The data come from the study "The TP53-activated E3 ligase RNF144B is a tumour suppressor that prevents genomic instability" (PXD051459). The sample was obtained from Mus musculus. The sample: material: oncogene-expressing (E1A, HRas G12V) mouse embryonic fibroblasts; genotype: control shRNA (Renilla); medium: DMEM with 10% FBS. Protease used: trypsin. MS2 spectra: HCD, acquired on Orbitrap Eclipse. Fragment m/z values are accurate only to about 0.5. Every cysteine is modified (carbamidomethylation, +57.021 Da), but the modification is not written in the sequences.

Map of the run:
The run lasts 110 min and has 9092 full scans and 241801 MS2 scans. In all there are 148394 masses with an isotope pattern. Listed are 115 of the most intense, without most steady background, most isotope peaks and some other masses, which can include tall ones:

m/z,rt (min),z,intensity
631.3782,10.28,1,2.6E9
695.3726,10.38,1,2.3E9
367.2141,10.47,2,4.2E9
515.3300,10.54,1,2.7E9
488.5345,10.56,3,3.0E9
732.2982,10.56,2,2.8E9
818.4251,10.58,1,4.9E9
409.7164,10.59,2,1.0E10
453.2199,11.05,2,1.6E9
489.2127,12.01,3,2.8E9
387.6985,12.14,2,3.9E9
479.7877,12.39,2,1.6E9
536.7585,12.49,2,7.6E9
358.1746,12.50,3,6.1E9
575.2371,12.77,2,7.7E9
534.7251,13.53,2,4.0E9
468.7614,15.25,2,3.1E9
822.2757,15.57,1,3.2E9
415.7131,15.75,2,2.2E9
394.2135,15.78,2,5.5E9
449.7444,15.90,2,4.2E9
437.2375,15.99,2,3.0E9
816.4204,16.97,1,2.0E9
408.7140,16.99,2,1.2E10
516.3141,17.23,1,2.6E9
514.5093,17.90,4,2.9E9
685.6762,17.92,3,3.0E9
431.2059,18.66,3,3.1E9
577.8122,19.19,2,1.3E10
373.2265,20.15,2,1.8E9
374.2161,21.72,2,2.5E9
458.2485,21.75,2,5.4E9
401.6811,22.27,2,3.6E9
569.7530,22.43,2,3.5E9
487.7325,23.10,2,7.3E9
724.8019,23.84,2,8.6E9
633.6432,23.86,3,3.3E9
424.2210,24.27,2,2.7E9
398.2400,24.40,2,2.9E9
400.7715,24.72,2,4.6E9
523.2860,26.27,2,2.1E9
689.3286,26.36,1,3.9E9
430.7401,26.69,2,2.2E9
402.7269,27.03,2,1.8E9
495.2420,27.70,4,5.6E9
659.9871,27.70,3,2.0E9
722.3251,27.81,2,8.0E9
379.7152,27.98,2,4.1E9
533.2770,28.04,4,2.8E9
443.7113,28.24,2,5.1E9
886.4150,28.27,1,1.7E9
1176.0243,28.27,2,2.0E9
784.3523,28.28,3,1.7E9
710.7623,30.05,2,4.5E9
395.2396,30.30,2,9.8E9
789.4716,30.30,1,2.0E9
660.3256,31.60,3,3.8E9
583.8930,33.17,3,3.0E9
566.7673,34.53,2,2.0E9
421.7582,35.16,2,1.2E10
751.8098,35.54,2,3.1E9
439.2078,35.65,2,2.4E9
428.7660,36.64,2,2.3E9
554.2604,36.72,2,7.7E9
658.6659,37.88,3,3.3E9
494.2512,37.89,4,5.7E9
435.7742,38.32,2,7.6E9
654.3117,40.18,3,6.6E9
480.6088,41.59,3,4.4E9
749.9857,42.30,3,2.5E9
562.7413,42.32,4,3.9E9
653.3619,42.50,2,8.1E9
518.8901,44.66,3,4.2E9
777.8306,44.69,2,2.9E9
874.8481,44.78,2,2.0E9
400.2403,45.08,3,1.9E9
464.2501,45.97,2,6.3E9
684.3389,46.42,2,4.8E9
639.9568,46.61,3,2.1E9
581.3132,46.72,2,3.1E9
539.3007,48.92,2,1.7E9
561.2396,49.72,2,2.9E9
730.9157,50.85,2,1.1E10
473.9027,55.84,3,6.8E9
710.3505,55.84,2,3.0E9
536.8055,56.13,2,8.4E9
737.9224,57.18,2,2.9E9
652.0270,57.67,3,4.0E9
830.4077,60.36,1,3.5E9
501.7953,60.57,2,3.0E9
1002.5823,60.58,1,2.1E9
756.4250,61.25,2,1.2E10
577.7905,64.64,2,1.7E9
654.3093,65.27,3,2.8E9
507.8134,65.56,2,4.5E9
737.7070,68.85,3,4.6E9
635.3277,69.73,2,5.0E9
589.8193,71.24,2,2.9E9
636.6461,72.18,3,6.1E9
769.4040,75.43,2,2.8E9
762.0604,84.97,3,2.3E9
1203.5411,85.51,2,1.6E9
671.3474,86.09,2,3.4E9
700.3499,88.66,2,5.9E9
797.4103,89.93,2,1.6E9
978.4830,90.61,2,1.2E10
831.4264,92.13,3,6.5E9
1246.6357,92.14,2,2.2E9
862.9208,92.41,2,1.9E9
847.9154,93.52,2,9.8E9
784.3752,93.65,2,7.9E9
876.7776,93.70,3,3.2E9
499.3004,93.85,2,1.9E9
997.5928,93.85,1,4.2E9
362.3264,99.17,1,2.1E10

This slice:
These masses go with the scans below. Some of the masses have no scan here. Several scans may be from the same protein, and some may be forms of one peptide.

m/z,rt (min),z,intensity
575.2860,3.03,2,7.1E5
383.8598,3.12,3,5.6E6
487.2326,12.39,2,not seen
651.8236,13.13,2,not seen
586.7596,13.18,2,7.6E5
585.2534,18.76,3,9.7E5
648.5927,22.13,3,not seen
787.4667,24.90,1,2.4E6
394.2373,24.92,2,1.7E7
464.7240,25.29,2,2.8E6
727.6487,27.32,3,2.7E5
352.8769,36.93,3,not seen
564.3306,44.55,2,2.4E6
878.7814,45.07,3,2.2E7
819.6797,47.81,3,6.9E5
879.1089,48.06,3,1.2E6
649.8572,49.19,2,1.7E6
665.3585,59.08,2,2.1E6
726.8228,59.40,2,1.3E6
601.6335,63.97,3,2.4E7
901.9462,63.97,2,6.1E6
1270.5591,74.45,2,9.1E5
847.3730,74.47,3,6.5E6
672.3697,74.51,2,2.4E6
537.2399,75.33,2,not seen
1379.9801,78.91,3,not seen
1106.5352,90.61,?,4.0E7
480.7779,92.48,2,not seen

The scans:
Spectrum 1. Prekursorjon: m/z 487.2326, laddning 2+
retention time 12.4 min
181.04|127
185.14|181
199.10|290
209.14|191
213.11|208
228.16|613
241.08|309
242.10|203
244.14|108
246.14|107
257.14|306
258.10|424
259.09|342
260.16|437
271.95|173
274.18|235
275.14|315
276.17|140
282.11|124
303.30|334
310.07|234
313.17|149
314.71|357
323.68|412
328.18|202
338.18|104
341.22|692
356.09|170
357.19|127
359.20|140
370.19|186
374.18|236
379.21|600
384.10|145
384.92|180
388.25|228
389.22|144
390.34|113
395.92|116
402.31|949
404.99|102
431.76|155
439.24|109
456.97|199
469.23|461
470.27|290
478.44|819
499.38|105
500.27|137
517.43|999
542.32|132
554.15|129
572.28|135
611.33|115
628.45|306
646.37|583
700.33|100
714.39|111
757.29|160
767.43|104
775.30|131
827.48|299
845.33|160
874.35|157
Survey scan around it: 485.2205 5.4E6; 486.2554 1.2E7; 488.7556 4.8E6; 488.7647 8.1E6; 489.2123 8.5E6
Best match: (pyro)-QSEEDVRK - 0.99
Source protein: NEDD8 ultimate buster 1 (Nub1, P54729)
Annotation:
- b2-H2O, 181.04
- b2, 199.10
- y2, 303.30
- b3-H2O, 310.07
- y5++, 323.68
- b3, 328.18
- y6++, 388.25
- y3, 402.31
- y7++, 431.76
- b4-H2O, 439.24
- precursor-H2O++, 478.44
- y4-H2O, 499.38
- y4, 517.43
- b5-H2O, 554.15
- b5, 572.28
- y5, 646.37
- y6, 775.30
- b7, 827.48

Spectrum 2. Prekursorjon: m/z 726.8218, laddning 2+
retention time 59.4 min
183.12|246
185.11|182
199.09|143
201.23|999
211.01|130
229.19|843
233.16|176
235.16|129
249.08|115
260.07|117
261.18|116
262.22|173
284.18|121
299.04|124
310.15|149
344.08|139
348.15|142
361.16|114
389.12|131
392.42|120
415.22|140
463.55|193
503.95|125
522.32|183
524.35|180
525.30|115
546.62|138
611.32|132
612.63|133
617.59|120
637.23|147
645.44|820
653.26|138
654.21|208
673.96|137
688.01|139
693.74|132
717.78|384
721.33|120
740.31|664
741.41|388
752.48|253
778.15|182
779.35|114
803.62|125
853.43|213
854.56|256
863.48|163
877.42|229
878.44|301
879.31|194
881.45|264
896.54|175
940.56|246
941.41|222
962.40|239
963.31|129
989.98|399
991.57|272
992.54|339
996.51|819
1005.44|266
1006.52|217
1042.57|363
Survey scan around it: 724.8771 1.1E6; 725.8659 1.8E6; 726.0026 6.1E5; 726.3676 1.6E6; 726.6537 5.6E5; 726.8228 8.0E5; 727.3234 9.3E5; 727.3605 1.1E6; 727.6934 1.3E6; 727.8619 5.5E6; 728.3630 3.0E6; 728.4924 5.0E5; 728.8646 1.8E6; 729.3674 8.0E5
Best match: EVVEDEDDDFLK - 0.95
Source protein: RNA polymerase I-specific transcription initiation factor RRN3 (Rrn3, B2RS91)
Annotation:
- a2, 201.23
- b2, 229.19
- y2, 260.07
- b3-H2O, 310.15
- y4, 522.32
- y5, 637.23
- precursor-H2O++, 717.78
- y6, 752.48
- y7-H2O, 863.48
- y7, 881.45
- y8, 996.51

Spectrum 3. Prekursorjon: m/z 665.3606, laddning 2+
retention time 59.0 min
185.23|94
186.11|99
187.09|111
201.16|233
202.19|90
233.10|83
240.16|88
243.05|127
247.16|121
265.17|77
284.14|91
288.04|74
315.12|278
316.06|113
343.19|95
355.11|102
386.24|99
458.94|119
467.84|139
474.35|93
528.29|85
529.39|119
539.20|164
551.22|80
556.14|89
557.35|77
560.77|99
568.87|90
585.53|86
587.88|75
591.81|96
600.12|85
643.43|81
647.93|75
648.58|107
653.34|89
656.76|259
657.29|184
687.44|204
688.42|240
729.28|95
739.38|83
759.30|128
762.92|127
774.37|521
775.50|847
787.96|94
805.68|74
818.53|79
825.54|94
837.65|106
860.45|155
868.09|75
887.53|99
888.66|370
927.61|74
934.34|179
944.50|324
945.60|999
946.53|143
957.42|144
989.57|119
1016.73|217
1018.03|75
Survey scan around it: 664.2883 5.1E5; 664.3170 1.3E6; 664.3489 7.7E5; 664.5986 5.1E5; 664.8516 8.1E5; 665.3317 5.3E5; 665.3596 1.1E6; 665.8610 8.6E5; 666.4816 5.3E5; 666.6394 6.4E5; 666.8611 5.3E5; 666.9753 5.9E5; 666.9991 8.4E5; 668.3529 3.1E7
Best match: AENAGLSSAAGLLR - 0.99
Source protein: Transcription factor JunB (Junb, P09450)
Annotation:
- b2, 201.16
- y2, 288.04
- b3, 315.12
- b4, 386.24
- a6, 528.29
- y5, 529.39
- b6-NH3, 539.20
- b6, 556.14
- b7, 643.43
- y7, 687.44
- y8, 774.37
- y9, 887.53
- y10-NH3, 927.61
- y10, 944.50

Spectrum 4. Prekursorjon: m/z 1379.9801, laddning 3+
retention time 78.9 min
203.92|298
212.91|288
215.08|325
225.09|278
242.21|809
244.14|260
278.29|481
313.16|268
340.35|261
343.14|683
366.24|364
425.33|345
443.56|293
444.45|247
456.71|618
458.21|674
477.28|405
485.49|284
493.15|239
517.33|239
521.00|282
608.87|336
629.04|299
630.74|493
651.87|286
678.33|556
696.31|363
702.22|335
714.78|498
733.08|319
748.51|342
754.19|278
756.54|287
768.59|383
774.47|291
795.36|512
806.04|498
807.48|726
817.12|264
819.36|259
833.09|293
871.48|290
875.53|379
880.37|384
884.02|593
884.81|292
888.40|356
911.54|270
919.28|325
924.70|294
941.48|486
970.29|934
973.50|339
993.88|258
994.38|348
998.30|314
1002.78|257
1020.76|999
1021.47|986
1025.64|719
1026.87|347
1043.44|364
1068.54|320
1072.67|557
Best match: LQAYLEDHAEEEANEEDVLGDETEEEEPKPIELPVK picked at isotope +1 - 0.99
Source protein: SAP domain-containing ribonucleoprotein (Sarnp, Q9D1J3)
Annotation:
- b2-NH3, 225.09
- b2, 242.21
- b3, 313.16
- y3, 343.14
- b12++, 714.78
- y7, 795.36
- b14++, 807.48
- y14++, 819.36
- y23+++, 880.37
- b8 or y17++, 970.29
- b17++, 993.88
- y9, 1020.76
- b18++, 1043.44

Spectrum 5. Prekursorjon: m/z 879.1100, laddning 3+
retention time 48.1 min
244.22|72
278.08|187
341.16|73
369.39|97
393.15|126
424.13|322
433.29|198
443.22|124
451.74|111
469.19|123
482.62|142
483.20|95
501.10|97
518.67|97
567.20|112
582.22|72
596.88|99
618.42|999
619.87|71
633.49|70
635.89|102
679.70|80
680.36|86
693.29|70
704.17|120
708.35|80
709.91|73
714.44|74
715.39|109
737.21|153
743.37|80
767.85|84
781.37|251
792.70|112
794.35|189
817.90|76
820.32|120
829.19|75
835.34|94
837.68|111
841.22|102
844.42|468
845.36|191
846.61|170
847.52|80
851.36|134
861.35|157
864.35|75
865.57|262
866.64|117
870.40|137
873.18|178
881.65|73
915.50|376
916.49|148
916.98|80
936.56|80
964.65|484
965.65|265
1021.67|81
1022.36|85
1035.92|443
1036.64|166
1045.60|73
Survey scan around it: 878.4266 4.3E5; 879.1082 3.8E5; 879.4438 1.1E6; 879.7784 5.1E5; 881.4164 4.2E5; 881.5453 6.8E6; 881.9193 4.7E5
Best match: VLRPQVTAVAQQN(deam)QGEAPEPQDMK - 0.80; else VLRPQVTAVAQQ(deam)NQGEAPEPQDMK - 0.10; else VLRPQVTAVAQQNQ(deam)GEAPEPQDMK - 0.05
The site of the modification is ambiguous.
Source protein: Cytoplasmic dynein 1 heavy chain 1 (Dync1h1, Q9JHU4)
Annotation, taking the likeliest candidate:
- y2, 278.08
- a3, 341.16
- b3, 369.39
- y3, 393.15
- b8++, 433.29
- b10++, 518.67
- y5, 618.42
- b6, 693.29
- b13++, 704.17
- y13++, 737.21
- b14++, 767.85
- b7, 794.35
- y7, 844.42
- y7 iso1, 845.36
- b16++, 861.35
- b8, 865.57
- b8 iso1, 866.64
- precursor-H2O+++, 873.18
- y8, 915.50
- y8 iso1, 916.49
- b9, 964.65
- b9 iso1, 965.65
- y19++, 1021.67
- b10, 1035.92

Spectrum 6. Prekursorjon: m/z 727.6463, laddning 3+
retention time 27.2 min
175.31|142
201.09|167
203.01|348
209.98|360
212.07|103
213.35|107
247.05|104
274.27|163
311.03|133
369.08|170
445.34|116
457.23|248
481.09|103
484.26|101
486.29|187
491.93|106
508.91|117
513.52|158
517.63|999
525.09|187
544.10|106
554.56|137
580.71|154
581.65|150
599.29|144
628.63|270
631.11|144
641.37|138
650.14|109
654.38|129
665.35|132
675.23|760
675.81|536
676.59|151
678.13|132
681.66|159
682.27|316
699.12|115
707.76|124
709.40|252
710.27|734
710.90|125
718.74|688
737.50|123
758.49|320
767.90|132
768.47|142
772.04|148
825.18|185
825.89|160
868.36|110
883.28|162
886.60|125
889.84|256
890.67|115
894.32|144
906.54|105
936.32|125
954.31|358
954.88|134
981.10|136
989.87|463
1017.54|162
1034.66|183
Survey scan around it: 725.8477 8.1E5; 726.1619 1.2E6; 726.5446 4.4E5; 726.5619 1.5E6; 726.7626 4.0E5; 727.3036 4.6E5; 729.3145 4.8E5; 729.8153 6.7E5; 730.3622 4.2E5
Best match: AMAEEDN(deam)GSIGEETDSSPGRK - 0.95
Source protein: Stromal interaction molecule 1 (Stim1, P70302)
Annotation:
- b2, 203.01
- b3, 274.27
- y4, 457.23
- y13++, 682.27
- b14-H2O++, 709.40
- y14++, 710.27
- b14++, 718.74
- y15++, 767.90
- y16++, 825.18
- y17++, 889.84
- y18++, 954.31
- y19++, 989.87

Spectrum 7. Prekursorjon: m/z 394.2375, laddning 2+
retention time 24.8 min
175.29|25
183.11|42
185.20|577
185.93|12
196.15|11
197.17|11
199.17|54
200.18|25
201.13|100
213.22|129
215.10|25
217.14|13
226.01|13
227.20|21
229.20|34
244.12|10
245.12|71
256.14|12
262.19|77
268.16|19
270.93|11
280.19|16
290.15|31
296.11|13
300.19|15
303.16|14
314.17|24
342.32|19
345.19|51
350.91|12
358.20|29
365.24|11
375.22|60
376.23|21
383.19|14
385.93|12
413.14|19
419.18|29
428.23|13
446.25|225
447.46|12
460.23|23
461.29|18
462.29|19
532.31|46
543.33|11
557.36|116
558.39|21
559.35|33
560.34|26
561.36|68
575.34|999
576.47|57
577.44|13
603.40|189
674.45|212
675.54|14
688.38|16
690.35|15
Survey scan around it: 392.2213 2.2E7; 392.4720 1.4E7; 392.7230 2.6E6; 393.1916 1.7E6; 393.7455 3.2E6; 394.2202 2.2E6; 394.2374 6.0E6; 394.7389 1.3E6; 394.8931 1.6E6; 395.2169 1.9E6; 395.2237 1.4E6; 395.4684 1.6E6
Best match: LVEAISR - 0.95
Source protein: Cytoplasmic dynein 1 heavy chain 1 (Dync1h1, Q9JHU4)
Annotation:
- y1, 175.29
- a2, 185.20
- b2, 213.22
- y2-NH3, 245.12
- y2, 262.19
- a3, 314.17
- y3-NH3, 358.20
- y3, 375.22
- y3 iso1, 376.23
- y4, 446.25
- y5-H2O, 557.36
- y5, 575.34
- y5 iso1, 576.47
- y6, 674.45
- y6 iso1, 675.54

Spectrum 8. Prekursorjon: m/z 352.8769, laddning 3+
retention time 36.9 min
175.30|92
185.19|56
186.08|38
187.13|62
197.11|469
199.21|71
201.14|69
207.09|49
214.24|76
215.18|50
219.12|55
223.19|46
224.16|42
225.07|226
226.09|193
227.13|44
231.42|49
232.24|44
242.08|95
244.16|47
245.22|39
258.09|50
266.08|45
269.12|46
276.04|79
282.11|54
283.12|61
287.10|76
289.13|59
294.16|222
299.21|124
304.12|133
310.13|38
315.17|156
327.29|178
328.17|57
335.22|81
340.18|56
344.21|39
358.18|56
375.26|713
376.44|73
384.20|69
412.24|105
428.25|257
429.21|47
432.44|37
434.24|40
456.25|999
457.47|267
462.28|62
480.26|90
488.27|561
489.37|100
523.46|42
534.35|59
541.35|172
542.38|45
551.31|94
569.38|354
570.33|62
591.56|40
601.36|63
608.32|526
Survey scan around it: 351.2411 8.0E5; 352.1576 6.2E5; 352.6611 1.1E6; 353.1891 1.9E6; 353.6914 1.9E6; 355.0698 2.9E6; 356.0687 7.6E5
Best match: RGLEILAER - 0.99
Source protein: NEDD8 ultimate buster 1 (Nub1, P54729)
Annotation:
- y1, 175.30
- b2-NH3, 197.11
- b2, 214.24
- a3, 299.21
- y2, 304.12
- b3, 327.29
- y3, 375.26
- y3 iso1, 376.44
- b4, 456.25
- y4, 488.27
- y4 iso1, 489.37
- b5, 569.38
- b5 iso1, 570.33
- y5, 601.36

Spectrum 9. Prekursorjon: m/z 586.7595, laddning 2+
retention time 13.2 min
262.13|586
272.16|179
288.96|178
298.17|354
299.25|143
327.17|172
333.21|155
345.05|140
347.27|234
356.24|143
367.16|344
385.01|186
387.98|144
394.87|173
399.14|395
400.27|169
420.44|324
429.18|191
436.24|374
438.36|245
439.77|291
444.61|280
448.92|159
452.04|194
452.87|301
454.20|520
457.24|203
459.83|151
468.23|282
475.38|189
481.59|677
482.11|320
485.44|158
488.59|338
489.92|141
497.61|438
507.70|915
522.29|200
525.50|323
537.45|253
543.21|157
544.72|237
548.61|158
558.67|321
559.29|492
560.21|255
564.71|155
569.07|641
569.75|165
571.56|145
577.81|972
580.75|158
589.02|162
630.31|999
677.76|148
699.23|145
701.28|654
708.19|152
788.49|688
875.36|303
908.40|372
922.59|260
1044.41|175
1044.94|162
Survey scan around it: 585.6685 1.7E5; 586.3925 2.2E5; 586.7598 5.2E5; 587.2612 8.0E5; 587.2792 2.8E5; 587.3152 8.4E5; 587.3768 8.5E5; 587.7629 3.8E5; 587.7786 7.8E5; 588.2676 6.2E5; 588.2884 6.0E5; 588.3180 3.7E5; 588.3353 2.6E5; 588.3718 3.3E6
Best match: (pyro)-QVSSSAACHSR - 0.99
Source protein: Protein arginine N-methyltransferase 7 (Prmt7, Q922X9)
Annotation:
- y2, 262.13
- b3, 298.17
- b4-H2O, 367.16
- y7++, 394.87
- y3, 399.14
- y8++, 438.36
- b5-H2O, 454.20
- b6, 543.21
- y4, 559.29
- precursor-H2O++, 577.81
- y5, 630.31
- y6, 701.28
- y7, 788.49
- y8, 875.36
- y10-NH3, 1044.41

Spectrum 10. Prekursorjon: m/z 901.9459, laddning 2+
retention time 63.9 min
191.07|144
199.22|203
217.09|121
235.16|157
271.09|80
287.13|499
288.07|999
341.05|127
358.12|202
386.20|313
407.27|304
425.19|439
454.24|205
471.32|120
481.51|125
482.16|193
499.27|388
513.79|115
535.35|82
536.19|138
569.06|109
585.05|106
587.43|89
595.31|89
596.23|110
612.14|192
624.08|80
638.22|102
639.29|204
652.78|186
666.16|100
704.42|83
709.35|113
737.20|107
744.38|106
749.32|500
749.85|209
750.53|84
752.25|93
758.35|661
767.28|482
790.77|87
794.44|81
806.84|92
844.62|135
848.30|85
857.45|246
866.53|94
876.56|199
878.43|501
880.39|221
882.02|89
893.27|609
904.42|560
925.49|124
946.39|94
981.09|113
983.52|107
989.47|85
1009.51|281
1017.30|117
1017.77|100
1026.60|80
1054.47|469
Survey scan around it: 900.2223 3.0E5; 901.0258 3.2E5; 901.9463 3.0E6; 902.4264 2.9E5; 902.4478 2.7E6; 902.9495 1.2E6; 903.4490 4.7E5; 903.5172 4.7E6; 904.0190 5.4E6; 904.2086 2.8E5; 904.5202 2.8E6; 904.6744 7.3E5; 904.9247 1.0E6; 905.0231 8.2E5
Best match: DGNVLLHEMQIQHPTA - 0.99
Source protein: T-complex protein 1 subunit zeta (Cct6a, P80317) (or a close relative)
Annotation:
- y2, 191.07
- y3-NH3, 271.09
- b3, 287.13
- y3, 288.07
- a4, 358.12
- b4, 386.20
- y4, 425.19
- a5, 471.32
- b5-NH3, 482.16
- b5, 499.27
- b6-NH3, 595.31
- y10++, 596.23
- y11++, 652.78
- y12++, 709.35
- b7, 749.32
- b13++, 758.35
- y7, 794.44
- y15++, 844.62
- b8, 878.43
- precursor-H2O++, 893.27
- y8, 925.49
- b9, 1009.51
- y9, 1054.47

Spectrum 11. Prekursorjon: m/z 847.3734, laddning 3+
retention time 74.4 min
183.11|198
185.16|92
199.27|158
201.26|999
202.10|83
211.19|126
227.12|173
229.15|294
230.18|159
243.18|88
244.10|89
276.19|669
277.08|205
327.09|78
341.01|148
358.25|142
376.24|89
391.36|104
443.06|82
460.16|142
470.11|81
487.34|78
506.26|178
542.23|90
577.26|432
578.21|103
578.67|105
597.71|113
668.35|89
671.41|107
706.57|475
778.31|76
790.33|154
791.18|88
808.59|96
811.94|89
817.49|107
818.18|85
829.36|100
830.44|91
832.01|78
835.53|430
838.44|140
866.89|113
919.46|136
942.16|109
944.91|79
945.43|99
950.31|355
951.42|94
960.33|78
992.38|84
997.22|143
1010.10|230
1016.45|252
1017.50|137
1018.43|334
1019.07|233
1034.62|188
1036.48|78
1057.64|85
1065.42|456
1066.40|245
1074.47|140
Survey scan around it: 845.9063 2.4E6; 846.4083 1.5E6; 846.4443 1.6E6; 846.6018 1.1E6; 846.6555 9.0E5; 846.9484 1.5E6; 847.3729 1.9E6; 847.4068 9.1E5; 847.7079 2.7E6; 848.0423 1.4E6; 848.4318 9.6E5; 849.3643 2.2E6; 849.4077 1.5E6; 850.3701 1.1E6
Best match: EVFEFRPELVNDDDEEADDTR - 0.99
Source protein: Zinc finger CCCH domain-containing protein 15 (Zc3h15, Q3TIV5)
Annotation:
- a2, 201.26
- b2, 229.15
- y2, 276.19
- b3, 376.24
- y3, 391.36
- b4-H2O, 487.34
- y4, 506.26
- y5, 577.26
- y5 iso1, 578.21
- y7, 835.53
- y15++, 866.89
- y16++, 944.91
- y8, 950.31
- y8 iso1, 951.42
- y17++ or b17++, 1018.43
- b8, 1034.62
- y9, 1065.42
- y9 iso1, 1066.40

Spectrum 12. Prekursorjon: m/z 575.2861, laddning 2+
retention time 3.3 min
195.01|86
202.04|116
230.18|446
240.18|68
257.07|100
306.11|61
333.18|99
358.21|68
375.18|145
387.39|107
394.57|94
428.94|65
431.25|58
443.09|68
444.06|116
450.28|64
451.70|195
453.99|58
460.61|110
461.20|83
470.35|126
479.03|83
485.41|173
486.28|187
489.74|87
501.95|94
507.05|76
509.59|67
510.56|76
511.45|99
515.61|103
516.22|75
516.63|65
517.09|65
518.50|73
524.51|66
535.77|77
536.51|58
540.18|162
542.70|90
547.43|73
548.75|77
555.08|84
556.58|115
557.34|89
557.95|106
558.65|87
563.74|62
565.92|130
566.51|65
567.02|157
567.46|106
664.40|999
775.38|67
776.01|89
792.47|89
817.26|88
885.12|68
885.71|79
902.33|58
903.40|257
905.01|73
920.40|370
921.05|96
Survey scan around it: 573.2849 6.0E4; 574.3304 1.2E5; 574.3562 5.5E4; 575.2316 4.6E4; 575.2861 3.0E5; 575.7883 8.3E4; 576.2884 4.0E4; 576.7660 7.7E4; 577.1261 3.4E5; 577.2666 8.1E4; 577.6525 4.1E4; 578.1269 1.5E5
Best match: TQQQPPHGEK - 0.99
Source protein: Valine--tRNA ligase (Vars1, Q9Z1Q9)
Annotation:
- a2, 202.04
- b2, 230.18
- y3, 333.18
- b3, 358.21
- y4, 470.35
- b4, 486.28
- y5, 567.46
- y6, 664.40
- y7-NH3, 775.38
- y7, 792.47
- b7, 817.26
- y8-NH3, 903.40
- y8, 920.40

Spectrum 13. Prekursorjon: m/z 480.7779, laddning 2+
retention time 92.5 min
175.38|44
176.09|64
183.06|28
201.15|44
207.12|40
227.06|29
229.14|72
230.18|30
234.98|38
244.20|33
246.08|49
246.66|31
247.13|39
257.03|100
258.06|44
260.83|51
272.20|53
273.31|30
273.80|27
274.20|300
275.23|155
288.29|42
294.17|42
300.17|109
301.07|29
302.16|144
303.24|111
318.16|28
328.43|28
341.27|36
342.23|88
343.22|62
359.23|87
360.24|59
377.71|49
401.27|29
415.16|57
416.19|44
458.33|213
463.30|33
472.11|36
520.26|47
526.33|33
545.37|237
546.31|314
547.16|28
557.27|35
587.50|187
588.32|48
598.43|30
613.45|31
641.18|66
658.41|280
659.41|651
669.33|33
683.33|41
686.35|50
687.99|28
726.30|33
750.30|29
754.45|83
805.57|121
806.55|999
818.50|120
Best match: LSTGGEKLR - 0.95
Source protein: Carbonic anhydrase-related protein 11 (Ca11, O70354)
Annotation:
- b2-H2O, 183.06
- b2, 201.15
- a3, 274.20
- y2, 288.29
- b3, 302.16
- b4-H2O, 341.27
- b4, 359.23
- y4, 545.37
- y6, 659.41

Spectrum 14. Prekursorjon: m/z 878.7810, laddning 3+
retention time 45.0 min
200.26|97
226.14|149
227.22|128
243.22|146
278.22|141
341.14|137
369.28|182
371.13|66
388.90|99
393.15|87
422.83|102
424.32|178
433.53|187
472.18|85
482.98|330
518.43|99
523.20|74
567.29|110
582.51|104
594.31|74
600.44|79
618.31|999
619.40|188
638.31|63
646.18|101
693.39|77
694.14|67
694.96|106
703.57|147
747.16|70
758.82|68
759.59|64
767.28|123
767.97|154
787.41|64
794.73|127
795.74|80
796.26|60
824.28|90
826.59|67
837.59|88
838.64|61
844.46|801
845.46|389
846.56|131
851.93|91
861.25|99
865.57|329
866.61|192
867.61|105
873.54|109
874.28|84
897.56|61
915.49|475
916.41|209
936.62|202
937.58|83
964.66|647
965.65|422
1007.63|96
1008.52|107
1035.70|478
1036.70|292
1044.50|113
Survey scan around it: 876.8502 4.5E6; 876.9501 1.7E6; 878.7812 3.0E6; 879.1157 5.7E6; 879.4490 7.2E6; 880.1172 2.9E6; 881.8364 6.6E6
Best match: VLRPQVTAVAQQNQGEAPEPQDMK - 0.99
Source protein: Cytoplasmic dynein 1 heavy chain 1 (Dync1h1, Q9JHU4)
Annotation:
- y2, 278.22
- b3, 369.28
- y3, 393.15
- y7++, 422.83
- b8++, 433.53
- b9++, 482.98
- b10++, 518.43
- b11++, 582.51
- b5, 594.31
- y5-H2O, 600.44
- y5, 618.31
- y5 iso1, 619.40
- b6, 693.39
- b13++, 703.57
- b15++, 796.26
- a8, 837.59
- y7, 844.46
- y7 iso1, 845.46
- b8, 865.57
- b8 iso1, 866.61
- y8-H2O, 897.56
- y8, 915.49
- y8 iso1, 916.41
- a9, 936.62
- b9, 964.66
- b9 iso1, 965.65
- b10, 1035.70
- b10 iso1, 1036.70
- y9, 1044.50

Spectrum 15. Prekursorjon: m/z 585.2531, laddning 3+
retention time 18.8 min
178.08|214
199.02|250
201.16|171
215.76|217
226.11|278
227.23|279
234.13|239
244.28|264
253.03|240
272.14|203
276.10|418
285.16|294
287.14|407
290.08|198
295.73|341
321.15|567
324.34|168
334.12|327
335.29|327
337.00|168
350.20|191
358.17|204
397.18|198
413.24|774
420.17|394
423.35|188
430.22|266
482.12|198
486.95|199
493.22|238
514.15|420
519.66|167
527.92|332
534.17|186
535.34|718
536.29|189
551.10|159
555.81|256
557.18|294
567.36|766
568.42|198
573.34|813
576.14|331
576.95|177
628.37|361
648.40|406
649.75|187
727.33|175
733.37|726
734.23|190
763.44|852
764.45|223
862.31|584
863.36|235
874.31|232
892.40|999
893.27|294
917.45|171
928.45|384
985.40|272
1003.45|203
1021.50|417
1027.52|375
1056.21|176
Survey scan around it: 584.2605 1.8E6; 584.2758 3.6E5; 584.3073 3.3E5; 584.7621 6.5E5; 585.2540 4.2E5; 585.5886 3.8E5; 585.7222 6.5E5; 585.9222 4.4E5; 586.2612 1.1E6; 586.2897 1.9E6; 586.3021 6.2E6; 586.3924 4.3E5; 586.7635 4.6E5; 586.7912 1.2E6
Best match: RQQCCEEDLDVSSK - 0.99
Source protein: G patch domain-containing protein 4 (Gpatch4, Q3TFK5)
Annotation:
- y2, 234.13
- b2, 285.16
- b4++, 287.14
- y3, 321.15
- b3, 413.24
- y4, 420.17
- y5, 535.34
- y5 iso1, 536.29
- b4, 573.34
- y6, 648.40
- b5, 733.37
- b5 iso1, 734.23
- y7, 763.44
- y7 iso1, 764.45
- b6, 862.31
- b6 iso1, 863.36
- y8, 892.40
- y8 iso1, 893.27
- y9-H2O, 1003.45
- y9, 1021.50

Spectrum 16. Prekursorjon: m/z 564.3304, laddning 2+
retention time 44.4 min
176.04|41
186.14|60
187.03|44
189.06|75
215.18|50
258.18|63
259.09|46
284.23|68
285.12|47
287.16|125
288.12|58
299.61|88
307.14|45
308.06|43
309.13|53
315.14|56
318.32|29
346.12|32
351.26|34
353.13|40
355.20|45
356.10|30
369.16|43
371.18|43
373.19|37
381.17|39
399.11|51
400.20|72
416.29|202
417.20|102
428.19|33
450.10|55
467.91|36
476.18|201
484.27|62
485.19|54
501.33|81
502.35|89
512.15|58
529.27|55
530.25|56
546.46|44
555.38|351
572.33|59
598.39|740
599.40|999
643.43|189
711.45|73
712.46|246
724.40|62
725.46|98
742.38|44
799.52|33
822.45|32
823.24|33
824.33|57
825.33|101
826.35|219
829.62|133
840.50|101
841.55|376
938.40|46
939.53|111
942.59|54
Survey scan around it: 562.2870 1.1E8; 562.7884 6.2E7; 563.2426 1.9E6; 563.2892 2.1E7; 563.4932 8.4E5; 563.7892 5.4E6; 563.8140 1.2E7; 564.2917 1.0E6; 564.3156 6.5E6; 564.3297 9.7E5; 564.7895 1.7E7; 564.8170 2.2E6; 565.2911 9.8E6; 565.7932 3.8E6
Best match: TSVKLSIHSR - 0.85
Source protein: Vomeronasal 2, receptor 15 (Vmn2r15, L7N2A0)
Annotation:
- b2, 189.06
- y3-H2O, 381.17
- b4, 416.29
- a5, 501.33
- b5, 529.27
- precursor-H2O++, 555.38
- b6-H2O, 598.39
- y5, 599.40
- b7-H2O, 711.45
- y6, 712.46
- y7-H2O, 822.45
- y7, 840.50
- y8, 939.53

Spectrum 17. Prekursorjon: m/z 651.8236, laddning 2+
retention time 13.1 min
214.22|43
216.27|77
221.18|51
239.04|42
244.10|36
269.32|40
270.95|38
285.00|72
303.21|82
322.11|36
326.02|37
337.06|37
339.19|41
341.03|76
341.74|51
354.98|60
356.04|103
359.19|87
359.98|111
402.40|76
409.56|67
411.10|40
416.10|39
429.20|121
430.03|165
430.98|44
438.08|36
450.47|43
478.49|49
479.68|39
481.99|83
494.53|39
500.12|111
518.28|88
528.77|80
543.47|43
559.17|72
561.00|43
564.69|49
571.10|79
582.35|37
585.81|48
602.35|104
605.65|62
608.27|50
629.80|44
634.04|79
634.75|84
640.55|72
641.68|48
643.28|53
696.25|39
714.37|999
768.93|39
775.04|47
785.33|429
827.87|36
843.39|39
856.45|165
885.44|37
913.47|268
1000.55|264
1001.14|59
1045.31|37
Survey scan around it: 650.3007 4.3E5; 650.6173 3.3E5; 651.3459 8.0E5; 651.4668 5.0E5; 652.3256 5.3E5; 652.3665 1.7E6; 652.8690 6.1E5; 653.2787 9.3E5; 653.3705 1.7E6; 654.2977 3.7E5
Best match: TGGSSGAAPTNVQR - 0.99
Source protein: Aminoacyl tRNA synthase complex-interacting multifunctional protein 2 (Aimp2, Q8R010)
Annotation:
- b3, 216.27
- y2 or b4, 303.21
- y3, 402.40
- b6-H2O, 429.20
- b7, 518.28
- y6, 714.37
- y7, 785.33
- y8, 856.45
- y9, 913.47
- y10, 1000.55

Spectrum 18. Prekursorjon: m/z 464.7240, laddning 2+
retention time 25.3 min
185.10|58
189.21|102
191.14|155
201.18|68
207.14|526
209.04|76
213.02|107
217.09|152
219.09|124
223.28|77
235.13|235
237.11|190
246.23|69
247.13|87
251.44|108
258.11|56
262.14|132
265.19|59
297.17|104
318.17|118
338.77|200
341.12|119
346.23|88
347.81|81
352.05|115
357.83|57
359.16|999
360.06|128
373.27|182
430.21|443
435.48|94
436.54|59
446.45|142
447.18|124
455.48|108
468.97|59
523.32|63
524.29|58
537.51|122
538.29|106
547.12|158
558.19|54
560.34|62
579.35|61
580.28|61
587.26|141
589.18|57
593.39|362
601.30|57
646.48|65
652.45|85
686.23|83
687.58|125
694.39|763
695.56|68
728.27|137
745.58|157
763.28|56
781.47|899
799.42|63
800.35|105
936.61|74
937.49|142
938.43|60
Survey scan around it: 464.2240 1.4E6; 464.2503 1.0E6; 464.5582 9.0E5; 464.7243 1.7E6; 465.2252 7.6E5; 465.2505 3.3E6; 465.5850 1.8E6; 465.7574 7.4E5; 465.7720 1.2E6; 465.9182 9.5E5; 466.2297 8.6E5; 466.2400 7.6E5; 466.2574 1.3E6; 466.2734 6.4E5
Best match: FSTYAPDK - 0.99
Source protein: Zinc finger CCCH domain-containing protein 15 (Zc3h15, Q3TIV5)
Annotation:
- a2, 207.14
- b2-H2O, 217.09
- b2, 235.13
- y2, 262.14
- y5++, 297.17
- b3-H2O, 318.17
- y6++, 347.81
- y3, 359.16
- y3 iso1, 360.06
- y4, 430.21
- y5, 593.39
- y6, 694.39
- y6 iso1, 695.56
- y7, 781.47

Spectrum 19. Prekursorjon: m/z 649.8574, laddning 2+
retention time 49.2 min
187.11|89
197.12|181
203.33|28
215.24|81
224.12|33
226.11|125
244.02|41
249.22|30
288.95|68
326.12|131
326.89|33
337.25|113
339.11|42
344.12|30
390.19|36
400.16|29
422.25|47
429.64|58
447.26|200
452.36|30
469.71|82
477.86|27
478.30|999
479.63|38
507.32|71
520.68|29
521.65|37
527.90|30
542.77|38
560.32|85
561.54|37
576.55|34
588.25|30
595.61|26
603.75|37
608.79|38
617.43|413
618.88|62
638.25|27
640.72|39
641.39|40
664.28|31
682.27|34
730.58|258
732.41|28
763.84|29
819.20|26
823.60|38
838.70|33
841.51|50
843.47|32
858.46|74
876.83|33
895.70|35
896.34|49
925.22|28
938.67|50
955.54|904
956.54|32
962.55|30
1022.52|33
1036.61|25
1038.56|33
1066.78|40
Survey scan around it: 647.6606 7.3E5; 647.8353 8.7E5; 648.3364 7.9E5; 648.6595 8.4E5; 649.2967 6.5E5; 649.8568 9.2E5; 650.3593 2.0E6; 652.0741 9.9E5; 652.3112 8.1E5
Best match: LTEPQLGLGSQR - 0.99
Source protein: Stromal interaction molecule 1 (Stim1, P70302)
Annotation:
- a2, 187.11
- b2-H2O, 197.12
- b2, 215.24
- b3-H2O, 326.12
- b3, 344.12
- y3, 390.19
- y4, 447.26
- y9++, 478.30
- y10++, 542.77
- y5, 560.32
- y6, 617.43
- y7, 730.58
- y8-NH3, 841.51
- y8, 858.46
- y9, 955.54
- y9 iso1, 956.54

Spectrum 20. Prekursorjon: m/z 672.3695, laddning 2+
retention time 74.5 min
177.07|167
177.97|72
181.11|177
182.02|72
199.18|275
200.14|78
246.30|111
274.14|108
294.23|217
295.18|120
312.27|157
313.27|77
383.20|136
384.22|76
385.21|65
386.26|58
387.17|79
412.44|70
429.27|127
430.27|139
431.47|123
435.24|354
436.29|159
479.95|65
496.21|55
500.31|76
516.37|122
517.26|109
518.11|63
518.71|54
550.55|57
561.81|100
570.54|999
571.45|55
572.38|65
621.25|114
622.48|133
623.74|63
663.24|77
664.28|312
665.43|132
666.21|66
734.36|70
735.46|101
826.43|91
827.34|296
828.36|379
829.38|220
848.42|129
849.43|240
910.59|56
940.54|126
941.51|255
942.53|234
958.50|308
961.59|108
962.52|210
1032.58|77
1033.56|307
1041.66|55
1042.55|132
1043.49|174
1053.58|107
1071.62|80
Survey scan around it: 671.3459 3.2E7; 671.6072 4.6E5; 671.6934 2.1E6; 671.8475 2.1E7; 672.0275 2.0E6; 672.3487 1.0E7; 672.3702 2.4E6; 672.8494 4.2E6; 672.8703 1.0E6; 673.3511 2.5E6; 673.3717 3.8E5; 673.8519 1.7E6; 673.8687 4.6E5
Best match: PTLALNLADPYR - 0.99
Source protein: Transcription factor JunB (Junb, P09450)
Annotation:
- b2-H2O, 181.11
- b2, 199.18
- b3-H2O, 294.23
- b3, 312.27
- b4, 383.20
- y3, 435.24
- b5, 496.21
- y5, 621.25
- precursor-NH3++, 664.28
- y6, 734.36
- y7, 848.42
- y8, 961.59
- y9, 1032.58

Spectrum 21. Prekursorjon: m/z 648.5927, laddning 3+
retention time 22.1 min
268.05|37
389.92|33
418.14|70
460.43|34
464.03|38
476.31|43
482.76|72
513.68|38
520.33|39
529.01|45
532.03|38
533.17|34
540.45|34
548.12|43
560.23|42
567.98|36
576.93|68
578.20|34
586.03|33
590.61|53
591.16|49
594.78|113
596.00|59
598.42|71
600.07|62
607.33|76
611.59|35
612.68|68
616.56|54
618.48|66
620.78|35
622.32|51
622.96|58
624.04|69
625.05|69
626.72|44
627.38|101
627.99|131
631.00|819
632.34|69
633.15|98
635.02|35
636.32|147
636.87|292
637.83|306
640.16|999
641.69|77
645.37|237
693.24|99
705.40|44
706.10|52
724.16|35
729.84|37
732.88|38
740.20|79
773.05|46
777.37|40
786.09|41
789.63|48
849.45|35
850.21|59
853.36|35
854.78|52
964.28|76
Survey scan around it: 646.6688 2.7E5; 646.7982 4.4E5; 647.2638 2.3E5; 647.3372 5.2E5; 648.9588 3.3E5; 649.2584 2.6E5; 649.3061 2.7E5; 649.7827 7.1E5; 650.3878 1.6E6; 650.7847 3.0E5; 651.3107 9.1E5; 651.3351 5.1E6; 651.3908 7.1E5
Best match: (pyro)-QRHEEDGEMGVCDEGGR - 0.90
Source protein: G patch domain-containing protein 4 (Gpatch4, Q3TFK5)
Annotation:
- b2, 268.05
- b5-H2O, 645.37
- y6, 693.24
- y8, 849.45
- b8, 964.28

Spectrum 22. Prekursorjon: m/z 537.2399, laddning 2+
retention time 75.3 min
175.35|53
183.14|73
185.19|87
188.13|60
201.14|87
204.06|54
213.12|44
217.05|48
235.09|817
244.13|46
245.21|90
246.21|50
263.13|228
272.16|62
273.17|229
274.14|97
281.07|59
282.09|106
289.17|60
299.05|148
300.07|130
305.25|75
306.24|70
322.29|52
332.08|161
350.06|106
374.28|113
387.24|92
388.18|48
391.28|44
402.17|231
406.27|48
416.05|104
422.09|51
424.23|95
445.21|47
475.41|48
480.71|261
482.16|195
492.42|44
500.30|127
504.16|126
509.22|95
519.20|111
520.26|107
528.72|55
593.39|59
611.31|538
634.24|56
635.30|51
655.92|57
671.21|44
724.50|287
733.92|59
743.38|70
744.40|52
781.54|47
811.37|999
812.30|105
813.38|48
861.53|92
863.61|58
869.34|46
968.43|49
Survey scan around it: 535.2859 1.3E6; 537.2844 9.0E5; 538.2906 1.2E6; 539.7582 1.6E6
Best match: DFSLECFR - 0.99
Source protein: Kinetochore-associated protein DSN1 homolog (Dsn1, Q9CYC5)
Annotation:
- a2, 235.09
- b2-H2O, 245.21
- b2, 263.13
- y2-NH3, 305.25
- b3-H2O, 332.08
- b3, 350.06
- y6++, 406.27
- b4-H2O, 445.21
- y3, 482.16
- y4-H2O, 593.39
- y4, 611.31
- y5, 724.50
- y6, 811.37
- y6 iso1, 812.30

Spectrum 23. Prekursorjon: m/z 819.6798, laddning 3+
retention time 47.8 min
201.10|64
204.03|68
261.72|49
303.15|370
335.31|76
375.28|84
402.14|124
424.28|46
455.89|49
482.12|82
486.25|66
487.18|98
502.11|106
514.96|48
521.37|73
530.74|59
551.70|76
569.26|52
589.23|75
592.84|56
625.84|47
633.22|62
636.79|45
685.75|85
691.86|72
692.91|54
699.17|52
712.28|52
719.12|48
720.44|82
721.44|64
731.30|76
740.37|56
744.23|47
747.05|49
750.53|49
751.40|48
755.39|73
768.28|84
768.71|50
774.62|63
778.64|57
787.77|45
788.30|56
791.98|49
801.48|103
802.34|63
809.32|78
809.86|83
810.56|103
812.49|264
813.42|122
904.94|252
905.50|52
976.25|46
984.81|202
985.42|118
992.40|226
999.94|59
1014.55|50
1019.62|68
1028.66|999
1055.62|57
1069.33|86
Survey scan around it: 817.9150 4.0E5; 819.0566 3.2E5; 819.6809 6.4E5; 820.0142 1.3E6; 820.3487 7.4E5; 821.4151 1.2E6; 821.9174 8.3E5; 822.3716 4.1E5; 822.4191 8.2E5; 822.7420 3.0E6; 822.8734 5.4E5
Best match: (ac)-MEVSCGQAESSEKPNAEDMTSK - 0.90
Source protein: a variant or close relative of Protein arginine N-methyltransferase 1 (Prmt1, Q9JIF0)
Annotation:
- b2, 303.15
- y3, 335.31
- b3, 402.14
- y13++, 712.28
- y14-NH3++ or y14-H2O++, 768.28
- y15++, 812.49
- y17++, 904.94
- y18++, 984.81
- y9, 992.40
- y19++, 1028.66

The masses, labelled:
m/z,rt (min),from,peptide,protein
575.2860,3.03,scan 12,TQQQPPHGEK,Vars1
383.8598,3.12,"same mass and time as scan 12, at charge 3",TQQQPPHGEK,Vars1
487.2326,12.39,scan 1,(pyro)-QSEEDVRK,Nub1
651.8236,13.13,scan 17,TGGSSGAAPTNVQR,Aimp2
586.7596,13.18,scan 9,(pyro)-QVSSSAACHSR,Prmt7
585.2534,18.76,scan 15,RQQCCEEDLDVSSK,Gpatch4
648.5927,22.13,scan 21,(pyro)-QRHEEDGEMGVCDEGGR,Gpatch4
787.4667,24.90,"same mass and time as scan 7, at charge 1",LVEAISR,Dync1h1
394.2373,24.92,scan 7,LVEAISR,Dync1h1
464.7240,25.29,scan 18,FSTYAPDK,Zc3h15
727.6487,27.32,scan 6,AMAEEDN(deam)GSIGEETDSSPGRK,Stim1
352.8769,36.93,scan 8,RGLEILAER,Nub1
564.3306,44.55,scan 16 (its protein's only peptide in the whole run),TSVKLSIHSR,Vmn2r15 (rests on one peptide)
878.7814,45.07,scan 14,VLRPQVTAVAQQNQGEAPEPQDMK,Dync1h1
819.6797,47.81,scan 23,(ac)-MEVSCGQAESSEKPNAEDMTSK,a variant or close relative of Prmt1
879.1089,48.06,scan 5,VLRPQVTAVAQQN(deam)QGEAPEPQDMK (site uncertain),Dync1h1
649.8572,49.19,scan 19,LTEPQLGLGSQR,Stim1
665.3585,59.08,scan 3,AENAGLSSAAGLLR,Junb
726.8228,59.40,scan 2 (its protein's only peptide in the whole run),EVVEDEDDDFLK,Rrn3 (rests on one peptide)
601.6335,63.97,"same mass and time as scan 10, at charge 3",DGNVLLHEMQIQHPTA,Cct6a (or a close relative)
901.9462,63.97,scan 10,DGNVLLHEMQIQHPTA,Cct6a (or a close relative)
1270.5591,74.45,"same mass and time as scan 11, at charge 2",EVFEFRPELVNDDDEEADDTR,Zc3h15
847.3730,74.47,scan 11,EVFEFRPELVNDDDEEADDTR,Zc3h15
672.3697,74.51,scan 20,PTLALNLADPYR,Junb
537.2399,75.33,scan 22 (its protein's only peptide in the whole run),DFSLECFR,Dsn1 (rests on one peptide)
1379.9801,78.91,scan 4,LQAYLEDHAEEEANEEDVLGDETEEEEPKPIELPVK picked at isotope +1,Sarnp
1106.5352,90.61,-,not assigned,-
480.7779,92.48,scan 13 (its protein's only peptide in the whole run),LSTGGEKLR,Ca11 (rests on one peptide)

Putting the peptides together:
- Scans 1 and 8: 2 peptides of NEDD8 ultimate buster 1 (Nub1, P54729). These scans cover residues 161-168 and 192-200 of its 614 residues.
- Scans 3 and 20: 2 peptides of Transcription factor JunB (Junb, P09450). These scans cover residues 37-48 and 302-315 of its 344 residues.
- Scans 5, 7 and 14: 2 peptides of Cytoplasmic dynein 1 heavy chain 1 (Dync1h1, Q9JHU4). These scans cover residues 378-384 and 481-504 of its 4644 residues.
- Scans 6 and 19: 2 peptides of Stromal interaction molecule 1 (Stim1, P70302). These scans cover residues 503-514 and 652-672 of its 685 residues.
- Scans 11 and 18: 2 peptides of Zinc finger CCCH domain-containing protein 15 (Zc3h15, Q3TIV5). These scans cover residues 293-313 and 355-362 of its 426 residues.
- Scans 15 and 21: 2 peptides of G patch domain-containing protein 4 (Gpatch4, Q3TFK5). These scans cover residues 290-306 and 363-376 of its 415 residues.